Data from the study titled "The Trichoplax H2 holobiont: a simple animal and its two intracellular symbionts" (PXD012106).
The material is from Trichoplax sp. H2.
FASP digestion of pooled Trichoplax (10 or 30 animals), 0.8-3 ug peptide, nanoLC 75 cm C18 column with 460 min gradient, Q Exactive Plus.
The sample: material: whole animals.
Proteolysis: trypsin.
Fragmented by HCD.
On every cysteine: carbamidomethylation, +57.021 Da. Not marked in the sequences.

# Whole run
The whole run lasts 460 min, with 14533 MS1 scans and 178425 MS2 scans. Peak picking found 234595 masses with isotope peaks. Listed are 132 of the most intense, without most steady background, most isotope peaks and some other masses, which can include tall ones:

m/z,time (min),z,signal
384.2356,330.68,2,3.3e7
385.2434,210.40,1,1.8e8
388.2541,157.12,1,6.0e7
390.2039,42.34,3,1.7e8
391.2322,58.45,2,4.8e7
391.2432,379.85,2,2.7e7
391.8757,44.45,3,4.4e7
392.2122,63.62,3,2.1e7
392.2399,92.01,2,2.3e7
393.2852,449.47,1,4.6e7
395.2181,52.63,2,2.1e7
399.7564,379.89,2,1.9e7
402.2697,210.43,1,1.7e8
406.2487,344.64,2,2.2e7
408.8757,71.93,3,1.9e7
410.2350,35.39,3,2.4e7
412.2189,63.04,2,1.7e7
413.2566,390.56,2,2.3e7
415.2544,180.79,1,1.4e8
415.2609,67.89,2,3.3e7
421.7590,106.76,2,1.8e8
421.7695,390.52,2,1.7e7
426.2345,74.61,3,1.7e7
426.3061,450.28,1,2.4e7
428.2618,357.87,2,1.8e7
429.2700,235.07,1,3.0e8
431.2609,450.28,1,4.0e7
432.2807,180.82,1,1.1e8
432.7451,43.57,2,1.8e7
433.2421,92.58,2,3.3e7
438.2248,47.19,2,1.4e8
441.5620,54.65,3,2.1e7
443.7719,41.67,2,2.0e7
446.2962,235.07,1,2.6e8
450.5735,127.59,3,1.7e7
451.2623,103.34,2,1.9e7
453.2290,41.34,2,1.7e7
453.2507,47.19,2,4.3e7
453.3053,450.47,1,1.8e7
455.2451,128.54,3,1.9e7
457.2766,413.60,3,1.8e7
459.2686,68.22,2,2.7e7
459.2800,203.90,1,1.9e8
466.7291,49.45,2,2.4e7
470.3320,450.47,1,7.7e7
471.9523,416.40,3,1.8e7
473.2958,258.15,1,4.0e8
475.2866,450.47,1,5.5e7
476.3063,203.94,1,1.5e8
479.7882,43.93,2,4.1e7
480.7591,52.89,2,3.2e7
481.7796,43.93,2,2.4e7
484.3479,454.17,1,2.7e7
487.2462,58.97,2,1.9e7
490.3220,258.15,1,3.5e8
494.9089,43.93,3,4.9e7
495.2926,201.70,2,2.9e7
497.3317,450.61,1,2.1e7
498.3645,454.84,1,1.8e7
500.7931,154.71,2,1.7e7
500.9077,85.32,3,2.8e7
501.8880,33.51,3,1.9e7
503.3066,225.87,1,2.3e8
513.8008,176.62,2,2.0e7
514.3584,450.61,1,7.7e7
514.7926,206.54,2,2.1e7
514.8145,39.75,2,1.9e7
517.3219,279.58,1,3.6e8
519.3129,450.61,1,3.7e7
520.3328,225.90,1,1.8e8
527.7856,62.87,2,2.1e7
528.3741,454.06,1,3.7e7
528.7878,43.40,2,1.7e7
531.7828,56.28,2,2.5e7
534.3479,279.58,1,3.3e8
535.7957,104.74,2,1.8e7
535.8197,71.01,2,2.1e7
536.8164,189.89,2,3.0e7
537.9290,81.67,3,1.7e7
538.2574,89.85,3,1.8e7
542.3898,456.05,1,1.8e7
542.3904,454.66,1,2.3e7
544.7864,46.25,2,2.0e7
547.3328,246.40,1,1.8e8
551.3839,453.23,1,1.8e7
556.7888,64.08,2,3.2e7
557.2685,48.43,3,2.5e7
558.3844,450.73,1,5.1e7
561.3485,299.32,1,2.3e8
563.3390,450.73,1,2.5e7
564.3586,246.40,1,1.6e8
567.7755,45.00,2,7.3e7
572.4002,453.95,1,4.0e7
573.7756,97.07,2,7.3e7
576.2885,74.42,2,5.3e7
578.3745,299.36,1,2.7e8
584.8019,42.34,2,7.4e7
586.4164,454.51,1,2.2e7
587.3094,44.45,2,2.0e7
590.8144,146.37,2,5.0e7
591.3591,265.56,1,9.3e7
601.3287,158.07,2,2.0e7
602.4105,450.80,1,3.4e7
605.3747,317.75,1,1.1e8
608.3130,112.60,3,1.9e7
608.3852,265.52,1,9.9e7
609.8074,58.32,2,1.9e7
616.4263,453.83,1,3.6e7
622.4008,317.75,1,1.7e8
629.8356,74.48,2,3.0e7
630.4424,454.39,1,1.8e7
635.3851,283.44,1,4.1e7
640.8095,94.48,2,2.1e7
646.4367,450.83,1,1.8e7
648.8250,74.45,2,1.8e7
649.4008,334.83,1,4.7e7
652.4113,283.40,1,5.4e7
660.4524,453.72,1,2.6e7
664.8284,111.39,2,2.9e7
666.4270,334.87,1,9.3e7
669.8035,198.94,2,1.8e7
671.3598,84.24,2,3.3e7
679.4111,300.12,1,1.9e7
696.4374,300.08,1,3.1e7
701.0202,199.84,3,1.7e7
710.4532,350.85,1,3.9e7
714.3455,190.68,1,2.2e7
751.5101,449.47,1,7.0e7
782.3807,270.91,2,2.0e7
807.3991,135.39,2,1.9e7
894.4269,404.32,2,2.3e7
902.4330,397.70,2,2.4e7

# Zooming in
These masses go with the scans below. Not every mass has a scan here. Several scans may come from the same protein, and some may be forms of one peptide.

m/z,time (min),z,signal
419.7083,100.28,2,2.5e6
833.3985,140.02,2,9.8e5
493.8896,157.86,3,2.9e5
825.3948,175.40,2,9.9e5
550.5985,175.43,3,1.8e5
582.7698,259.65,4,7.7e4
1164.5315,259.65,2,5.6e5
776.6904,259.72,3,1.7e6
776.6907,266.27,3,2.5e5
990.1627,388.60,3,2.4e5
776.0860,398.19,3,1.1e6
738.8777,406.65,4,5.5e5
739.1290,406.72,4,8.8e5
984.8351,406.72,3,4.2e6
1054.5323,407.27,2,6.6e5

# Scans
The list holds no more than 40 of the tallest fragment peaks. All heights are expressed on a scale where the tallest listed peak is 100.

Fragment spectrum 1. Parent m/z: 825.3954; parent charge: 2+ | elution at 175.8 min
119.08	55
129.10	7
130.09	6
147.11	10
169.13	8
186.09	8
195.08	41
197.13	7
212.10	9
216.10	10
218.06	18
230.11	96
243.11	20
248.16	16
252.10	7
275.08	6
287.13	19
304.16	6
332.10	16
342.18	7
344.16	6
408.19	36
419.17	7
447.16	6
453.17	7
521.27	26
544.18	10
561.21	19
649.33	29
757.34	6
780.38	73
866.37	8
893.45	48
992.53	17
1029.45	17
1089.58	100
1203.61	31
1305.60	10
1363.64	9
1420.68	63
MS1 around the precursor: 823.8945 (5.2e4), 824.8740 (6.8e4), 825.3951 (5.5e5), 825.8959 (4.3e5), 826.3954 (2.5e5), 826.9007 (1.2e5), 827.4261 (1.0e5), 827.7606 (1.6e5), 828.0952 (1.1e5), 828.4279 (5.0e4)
Hits:
1. TQGCNPVIMQLCTK [0.99]
Source protein: Lipoxygenase domain-containing protein (TRIADDRAFT_63720, B3RR87, Trichoplax adhaerens)
Fragment assignments: 1089.58 [y9+], 230.11 [b2+], 780.38 [y6+], 1420.68 [y12+], 893.45 [y7+], 408.19 [y3+], 1203.61 [y10+], 649.33 [y5+], 521.27 [y4+], 561.21 [b5+], 287.13 [b3+], 218.06 [int GC], 992.53 [y8+], 332.10 [int GCN], 248.16 [y2+], 147.11 [y1+], 544.18 [b5-NH3+], 212.10 [b2-H2O+], 1363.64 [y11+], 186.09 [int QG], 169.13 [int PV-CO], 197.13 [int PV], 419.17 [a4+], 129.10 [y1-H2O+], 447.16 [b4+], 130.09 [y1-NH3+], 757.34 [b7+], 275.08 [int CN]

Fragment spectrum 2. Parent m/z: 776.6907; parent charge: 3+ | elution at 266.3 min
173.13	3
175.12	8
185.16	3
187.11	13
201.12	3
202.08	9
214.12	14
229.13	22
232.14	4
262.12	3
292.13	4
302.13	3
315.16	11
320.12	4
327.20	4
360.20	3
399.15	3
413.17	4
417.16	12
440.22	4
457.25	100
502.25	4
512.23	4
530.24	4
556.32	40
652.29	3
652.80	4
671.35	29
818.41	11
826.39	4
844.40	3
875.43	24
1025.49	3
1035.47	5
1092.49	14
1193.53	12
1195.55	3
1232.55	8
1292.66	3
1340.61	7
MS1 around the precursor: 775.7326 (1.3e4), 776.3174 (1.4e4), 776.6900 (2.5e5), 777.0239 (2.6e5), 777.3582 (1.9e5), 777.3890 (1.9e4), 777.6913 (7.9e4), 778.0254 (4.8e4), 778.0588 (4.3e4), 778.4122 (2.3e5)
Hits:
1. SVDDISNLYQTGCGFDVPQGR [0.99]
Source protein: Lipoxygenase domain-containing protein (TRIADDRAFT_63720, B3RR87, Trichoplax adhaerens)
Fragment assignments: 457.25 [y4+], 556.32 [y5+], 671.35 [y6+], 875.43 [y8+], 229.13 [y4++], 1092.49 [y10+], 187.11 [b2+], 1193.53 [y11+], 417.16 [b4+], 315.16 [int ISN], 818.41 [y7+], 202.08 [int SN], 175.12 [y1+], 1035.47 [y9+], 512.23 [b5-H2O+], 232.14 [y2+], 502.25 [a5+], 292.13 [int YQ], 440.22 [y4-NH3+], 320.12 [int GFD], 652.80 [y12-NH3++], 530.24 [b5+], 826.39 [b8-H2O+], 652.29 [y12-H2O++], 302.13 [b3+], 844.40 [b8+], 173.13 [int IS-CO], 399.15 [b4-H2O+], 360.20 [y3+], 201.12 [int IS]

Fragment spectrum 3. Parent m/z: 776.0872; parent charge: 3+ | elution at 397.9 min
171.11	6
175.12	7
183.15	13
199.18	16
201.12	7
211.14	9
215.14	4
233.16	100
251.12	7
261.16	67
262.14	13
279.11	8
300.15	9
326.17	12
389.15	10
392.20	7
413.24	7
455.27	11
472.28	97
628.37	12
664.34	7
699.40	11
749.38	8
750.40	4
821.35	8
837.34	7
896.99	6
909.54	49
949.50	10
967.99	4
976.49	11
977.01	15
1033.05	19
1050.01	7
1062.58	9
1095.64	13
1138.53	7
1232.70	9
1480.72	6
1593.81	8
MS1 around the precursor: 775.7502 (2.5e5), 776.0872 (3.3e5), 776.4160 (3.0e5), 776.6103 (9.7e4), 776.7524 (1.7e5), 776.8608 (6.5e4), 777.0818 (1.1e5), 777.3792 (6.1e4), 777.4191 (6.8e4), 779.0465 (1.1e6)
Hits:
1. IFLCDLSMLHSVPLAGVPLDK via the M+1 peak [0.90]
Source protein: Lipoxygenase domain-containing protein (TRIADDRAFT_63720, B3RR87, Trichoplax adhaerens)
Fragment assignments: 233.16 [a2+], 472.28 [y4+], 261.16 [b2+], 909.54 [y9+], 1033.05 [y19++], 262.14 [y2+], 183.15 [int PL-CO], 1095.64 [y11+], 326.17 [int PLD], 628.37 [y6+], 455.27 [y9++], 976.49 [y18++], 699.40 [y7+], 389.15 [int LCD], 211.14 [int PL], 1232.70 [y12+], 201.12 [int LS], 967.99 [y18-NH3++]

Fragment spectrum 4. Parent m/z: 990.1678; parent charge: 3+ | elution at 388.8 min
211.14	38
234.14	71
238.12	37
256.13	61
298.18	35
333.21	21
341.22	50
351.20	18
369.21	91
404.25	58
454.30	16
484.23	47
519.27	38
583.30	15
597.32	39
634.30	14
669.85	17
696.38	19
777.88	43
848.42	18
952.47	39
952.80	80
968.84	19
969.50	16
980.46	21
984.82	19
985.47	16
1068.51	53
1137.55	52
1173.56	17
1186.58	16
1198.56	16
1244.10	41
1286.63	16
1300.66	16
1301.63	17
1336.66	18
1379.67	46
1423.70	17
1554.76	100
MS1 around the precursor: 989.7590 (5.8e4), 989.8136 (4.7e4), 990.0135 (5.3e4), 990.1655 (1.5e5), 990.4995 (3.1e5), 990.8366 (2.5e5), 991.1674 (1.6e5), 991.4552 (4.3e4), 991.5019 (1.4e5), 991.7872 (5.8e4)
Hits:
1. IPSALDVTNDM[Oxidation]LKPFLEGYTLDDAVSK [0.99]
Source protein: Lipoxygenase domain-containing protein (TRIADDRAFT_63720, B3RR87, Trichoplax adhaerens)
Fragment assignments: 1554.76 [y14+], 369.21 [b4+], 952.80 [y26+++ 13C], 234.14 [y2+], 256.13 [int PSA], 404.25 [y4+], 1068.51 [y10+], 341.22 [a4+], 484.23 [int PSALD], 1379.67 [y25++], 777.88 [y14++], 1244.10 [y22++], 597.32 [b6+], 952.47 [y26+++], 519.27 [y5+], 211.14 [b2+], 238.12 [int PSA-H2O], 298.18 [b3+], 333.21 [y3+], 696.38 [b7+], 351.20 [b4-H2O+], 848.42 [y8+], 1173.56 [b11+], 1286.63 [b12+], 1186.58 [y21++], 1300.66 [y23++], 583.30 [int PSALDV], 634.30 [y6+]

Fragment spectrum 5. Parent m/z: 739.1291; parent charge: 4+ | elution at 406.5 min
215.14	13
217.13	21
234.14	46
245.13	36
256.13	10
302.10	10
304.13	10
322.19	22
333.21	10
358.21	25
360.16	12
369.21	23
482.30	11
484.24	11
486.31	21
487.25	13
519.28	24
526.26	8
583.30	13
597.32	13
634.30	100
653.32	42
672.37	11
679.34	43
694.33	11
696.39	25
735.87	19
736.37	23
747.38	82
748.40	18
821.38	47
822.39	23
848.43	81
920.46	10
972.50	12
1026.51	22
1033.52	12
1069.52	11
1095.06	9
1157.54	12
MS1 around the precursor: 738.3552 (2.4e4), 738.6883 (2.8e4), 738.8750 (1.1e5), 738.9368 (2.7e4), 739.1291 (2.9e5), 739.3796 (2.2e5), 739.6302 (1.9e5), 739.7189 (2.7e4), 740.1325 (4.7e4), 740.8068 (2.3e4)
Hits:
1. IPSALDVTNDMLKPFLEGYTLDDAVSK via the M+1 peak [0.99]
Source protein: Lipoxygenase domain-containing protein (TRIADDRAFT_63720, B3RR87, Trichoplax adhaerens)
Fragment assignments: 634.30 [y6+], 747.38 [y7+], 848.43 [y8+], 234.14 [y2+], 245.13 [int PF], 696.39 [b7+], 358.21 [int PFL], 519.28 [y5+], 369.21 [b4+], 1026.51 [b10+], 217.13 [int PF-CO], 486.31 [int LKPF], 748.40 [b14++], 487.25 [int PFLE], 215.14 [int TL], 583.30 [int PSALDV], 597.32 [b6+], 1157.54 [b11+], 360.16 [int DML], 482.30 [b5+], 484.24 [int PSALD], 1069.52 [y19-H2O++], 302.10 [int DDA], 333.21 [y3+], 256.13 [int PSA], 1095.06 [b20-NH3++], 526.26 [y10-NH3++]

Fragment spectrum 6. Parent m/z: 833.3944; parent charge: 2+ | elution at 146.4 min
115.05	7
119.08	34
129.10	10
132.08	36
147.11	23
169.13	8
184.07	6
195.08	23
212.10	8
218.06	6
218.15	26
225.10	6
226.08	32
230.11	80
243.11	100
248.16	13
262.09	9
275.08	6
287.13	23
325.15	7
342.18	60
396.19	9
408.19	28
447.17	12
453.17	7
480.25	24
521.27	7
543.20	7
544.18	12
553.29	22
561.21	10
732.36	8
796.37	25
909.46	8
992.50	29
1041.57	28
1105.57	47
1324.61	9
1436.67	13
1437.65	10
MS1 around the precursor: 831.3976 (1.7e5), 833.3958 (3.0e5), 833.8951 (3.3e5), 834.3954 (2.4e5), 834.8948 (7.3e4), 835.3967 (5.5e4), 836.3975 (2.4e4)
Relative to scan 1, the neutral mass is about 16.00 Da heavier. Shared peaks include that scan's b2+, b3+, b4+, b5+, y1+, y2+, y3+ and y4+. Shifted by that mass: scan 1's y6+ to 796.37, y7+ to 909.46, y9+ to 1105.57, y12+ to 1436.67.
Hits:
1. TQGCNPVIM[Oxidation]QLCTK [0.99]
Source protein: Lipoxygenase domain-containing protein (TRIADDRAFT_63720, B3RR87, Trichoplax adhaerens)
Fragment assignments: 230.11 [b2+], 1105.57 [y9+], 408.19 [y3+], 1041.57 [y9-CH4SO+], 796.37 [y6+], 147.11 [y1+], 287.13 [b3+], 553.29 [y9++], 1436.67 [y12+], 248.16 [y2+], 544.18 [b5-NH3+], 447.17 [b4+], 129.10 [y1-H2O+], 561.21 [b5+], 262.09 [int CT], 909.46 [y7+], 212.10 [b2-H2O+], 521.27 [y4+], 275.08 [int CN], 218.06 [int GC]

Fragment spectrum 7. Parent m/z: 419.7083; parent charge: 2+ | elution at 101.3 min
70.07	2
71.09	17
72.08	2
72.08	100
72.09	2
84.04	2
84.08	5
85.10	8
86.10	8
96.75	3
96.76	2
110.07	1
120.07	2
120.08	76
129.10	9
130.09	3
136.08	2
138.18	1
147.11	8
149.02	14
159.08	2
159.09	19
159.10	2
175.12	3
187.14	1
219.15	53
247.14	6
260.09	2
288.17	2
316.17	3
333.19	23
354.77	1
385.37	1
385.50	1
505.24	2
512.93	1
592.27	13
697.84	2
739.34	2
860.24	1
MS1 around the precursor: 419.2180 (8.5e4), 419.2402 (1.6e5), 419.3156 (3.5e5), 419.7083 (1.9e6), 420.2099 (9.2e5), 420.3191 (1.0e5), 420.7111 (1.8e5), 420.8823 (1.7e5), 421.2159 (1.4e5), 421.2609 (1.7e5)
Hits:
1. VFSGDWK [0.98]
Source protein: Lipoxygenase domain-containing protein (TRIADDRAFT_63720, B3RR87, Trichoplax adhaerens)
Fragment assignments: 72.08 [V immonium], 120.08 [F immonium], 219.15 [a2+], 333.19 [y2+], 159.09 [W immonium], 592.27 [y5+], 129.10 [y1-H2O+], 147.11 [y1+], 247.14 [b2+], 84.08 [K-NH3 immonium], 316.17 [b3-H2O+], 130.09 [y1-NH3+], 260.09 [int SGD], 505.24 [y4+], 739.34 [y6+]

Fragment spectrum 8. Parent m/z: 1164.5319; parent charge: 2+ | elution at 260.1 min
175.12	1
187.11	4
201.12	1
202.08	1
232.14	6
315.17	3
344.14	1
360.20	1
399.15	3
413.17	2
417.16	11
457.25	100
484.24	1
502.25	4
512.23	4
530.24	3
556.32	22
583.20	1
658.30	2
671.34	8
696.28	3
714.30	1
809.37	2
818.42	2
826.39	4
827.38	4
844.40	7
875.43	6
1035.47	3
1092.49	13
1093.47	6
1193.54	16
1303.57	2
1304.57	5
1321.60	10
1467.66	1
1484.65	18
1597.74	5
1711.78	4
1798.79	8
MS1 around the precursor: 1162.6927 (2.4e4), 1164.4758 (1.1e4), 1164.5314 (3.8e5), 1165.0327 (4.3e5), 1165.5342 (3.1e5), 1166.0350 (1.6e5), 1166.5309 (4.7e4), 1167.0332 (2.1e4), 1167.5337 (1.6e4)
Same neutral mass as scan 2, at another charge, but 6 min earlier. The peaks in common include that scan's y4+, y5+, y6+, y7+, y8+, y9+, y10+ and y11+.
Hits:
1. SVDDISNLYQTGCGFDVPQGR [0.99]
Source protein: Lipoxygenase domain-containing protein (TRIADDRAFT_63720, B3RR87, Trichoplax adhaerens)
Fragment assignments: 457.25 [y4+], 556.32 [y5+], 1484.65 [y13+], 1193.54 [y11+], 1092.49 [y10+], 417.16 [b4+], 1321.60 [y12+], 671.34 [y6+], 1798.79 [y16+], 844.40 [b8+], 232.14 [y2+], 875.43 [y8+], 1304.57 [y12-NH3+], 1597.74 [y14+], 187.11 [b2+], 826.39 [b8-H2O+], 827.38 [b8-NH3+], 502.25 [a5+], 512.23 [b5-H2O+], 1711.78 [y15+], 1035.47 [y9+], 399.15 [b4-H2O+], 530.24 [b5+], 315.17 [int ISN], 818.42 [y7+], 1303.57 [y12-H2O+], 175.12 [y1+], 201.12 [int IS], 714.30 [b7-NH3+], 344.14 [int DDI], 202.08 [int SN], 360.20 [y3+]

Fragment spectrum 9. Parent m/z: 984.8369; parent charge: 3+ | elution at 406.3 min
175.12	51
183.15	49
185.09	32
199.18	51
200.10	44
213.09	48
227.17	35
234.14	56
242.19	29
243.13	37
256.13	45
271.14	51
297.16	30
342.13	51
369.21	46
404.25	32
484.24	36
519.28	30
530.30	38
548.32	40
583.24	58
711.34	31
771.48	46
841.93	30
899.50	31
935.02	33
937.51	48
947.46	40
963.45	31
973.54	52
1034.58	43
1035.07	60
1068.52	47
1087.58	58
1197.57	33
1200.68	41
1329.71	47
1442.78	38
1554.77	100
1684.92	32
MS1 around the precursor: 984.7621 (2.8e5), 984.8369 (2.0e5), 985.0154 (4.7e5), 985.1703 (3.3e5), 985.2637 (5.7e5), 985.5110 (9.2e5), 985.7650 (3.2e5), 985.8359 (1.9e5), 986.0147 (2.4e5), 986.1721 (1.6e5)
Compared with scan 4, this peptide measures about 15.99 Da lighter. The peaks in common include scan 4's b4+, y2+, y4+, y5+, y10+ and y14+.
Hits:
1. IPSALDVTNDMLKPFLEGYTLDDAVSK [0.90]
Source protein: Lipoxygenase domain-containing protein (TRIADDRAFT_63720, B3RR87, Trichoplax adhaerens)
Fragment assignments: 1554.77 [y14+], 234.14 [y2+], 183.15 [a2+], 1068.52 [y10+], 369.21 [b4+], 256.13 [int PSA], 484.24 [int PSALD], 1197.57 [y11+], 404.25 [y4+], 519.28 [y5+], 841.93 [y15++]

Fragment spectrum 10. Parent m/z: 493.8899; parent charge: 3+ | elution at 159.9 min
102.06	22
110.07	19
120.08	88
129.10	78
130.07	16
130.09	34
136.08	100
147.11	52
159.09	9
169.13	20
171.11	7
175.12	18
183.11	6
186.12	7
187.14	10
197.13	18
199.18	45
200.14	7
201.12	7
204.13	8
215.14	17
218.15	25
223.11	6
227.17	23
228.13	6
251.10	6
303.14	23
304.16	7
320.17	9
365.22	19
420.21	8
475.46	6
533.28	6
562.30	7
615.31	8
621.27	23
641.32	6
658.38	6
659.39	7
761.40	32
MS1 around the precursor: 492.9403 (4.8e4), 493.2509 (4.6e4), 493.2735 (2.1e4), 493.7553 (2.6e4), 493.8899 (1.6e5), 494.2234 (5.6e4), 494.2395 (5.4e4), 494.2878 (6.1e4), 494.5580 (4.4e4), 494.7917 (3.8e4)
Hits:
1. YRWDEDSYFAK [0.99]
Source protein: Lipoxygenase domain-containing protein (TRIADDRAFT_63720, B3RR87, Trichoplax adhaerens)
Fragment assignments: 136.08 [Y immonium], 120.08 [F immonium], 129.10 [y1-H2O+], 147.11 [y1+], 130.09 [y1-NH3+], 218.15 [y2+], 303.14 [b2-NH3+], 621.27 [b4+], 102.06 [E immonium], 365.22 [y3+], 159.09 [W immonium], 320.17 [b2+], 615.31 [y5+], 200.14 [y2-H2O+], 201.12 [y2-NH3+], 223.11 [int SY-CO], 183.11 [y3++], 251.10 [int SY]

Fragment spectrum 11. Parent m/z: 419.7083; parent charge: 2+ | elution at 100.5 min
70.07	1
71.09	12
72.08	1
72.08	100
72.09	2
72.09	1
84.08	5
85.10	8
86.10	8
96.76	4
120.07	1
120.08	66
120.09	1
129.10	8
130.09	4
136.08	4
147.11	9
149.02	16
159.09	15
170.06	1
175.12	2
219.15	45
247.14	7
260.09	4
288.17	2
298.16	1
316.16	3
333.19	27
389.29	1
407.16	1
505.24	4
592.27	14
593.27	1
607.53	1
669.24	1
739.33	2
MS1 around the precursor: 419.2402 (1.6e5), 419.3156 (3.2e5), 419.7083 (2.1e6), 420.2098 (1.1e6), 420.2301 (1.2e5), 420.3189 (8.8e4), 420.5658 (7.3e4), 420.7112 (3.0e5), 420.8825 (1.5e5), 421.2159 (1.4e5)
The same precursor as scan 7. The peaks in common include that scan's b2+, y1+, y2+, y4+, y5+ and y6+.
Hits:
1. VFSGDWK [0.99]
Source protein: Lipoxygenase domain-containing protein (TRIADDRAFT_63720, B3RR87, Trichoplax adhaerens)
Fragment assignments: 72.08 [V immonium], 120.08 [F immonium], 219.15 [a2+], 333.19 [y2+], 159.09 [W immonium], 592.27 [y5+], 147.11 [y1+], 129.10 [y1-H2O+], 247.14 [b2+], 84.08 [K-NH3 immonium], 505.24 [y4+], 130.09 [y1-NH3+], 260.09 [int SGD], 316.16 [b3-H2O+], 739.33 [y6+]

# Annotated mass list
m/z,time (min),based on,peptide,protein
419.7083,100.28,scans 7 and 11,VFSGDWK,Lipoxygenase domain-containing protein (B3RR87)
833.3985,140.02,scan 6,TQGCNPVIM[Oxidation]QLCTK,Lipoxygenase domain-containing protein (B3RR87)
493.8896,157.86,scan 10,YRWDEDSYFAK,Lipoxygenase domain-containing protein (B3RR87)
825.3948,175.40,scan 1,TQGCNPVIMQLCTK,Lipoxygenase domain-containing protein (B3RR87)
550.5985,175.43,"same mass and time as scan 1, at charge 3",TQGCNPVIMQLCTK,Lipoxygenase domain-containing protein (B3RR87)
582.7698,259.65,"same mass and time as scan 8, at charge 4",SVDDISNLYQTGCGFDVPQGR,Lipoxygenase domain-containing protein (B3RR87)
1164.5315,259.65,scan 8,SVDDISNLYQTGCGFDVPQGR,Lipoxygenase domain-containing protein (B3RR87)
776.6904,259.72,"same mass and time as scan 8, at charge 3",SVDDISNLYQTGCGFDVPQGR,Lipoxygenase domain-containing protein (B3RR87)
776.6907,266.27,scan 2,SVDDISNLYQTGCGFDVPQGR,Lipoxygenase domain-containing protein (B3RR87)
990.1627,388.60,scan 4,IPSALDVTNDM[Oxidation]LKPFLEGYTLDDAVSK,Lipoxygenase domain-containing protein (B3RR87)
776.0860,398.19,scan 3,IFLCDLSMLHSVPLAGVPLDK via the M+1 peak,Lipoxygenase domain-containing protein (B3RR87)
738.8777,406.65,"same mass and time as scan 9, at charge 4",IPSALDVTNDMLKPFLEGYTLDDAVSK,Lipoxygenase domain-containing protein (B3RR87)
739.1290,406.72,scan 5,IPSALDVTNDMLKPFLEGYTLDDAVSK via the M+1 peak,Lipoxygenase domain-containing protein (B3RR87)
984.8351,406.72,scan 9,IPSALDVTNDMLKPFLEGYTLDDAVSK,Lipoxygenase domain-containing protein (B3RR87)
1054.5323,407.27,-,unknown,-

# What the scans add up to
- Scans 1, 2, 3, 4, 5, 6, 7, 8, 9, 10 and 11: 6 peptides of Lipoxygenase domain-containing protein (TRIADDRAFT_63720, B3RR87, Trichoplax adhaerens). These scans cover residues 195-233, 236-276 and 279-299 of its 660 residues.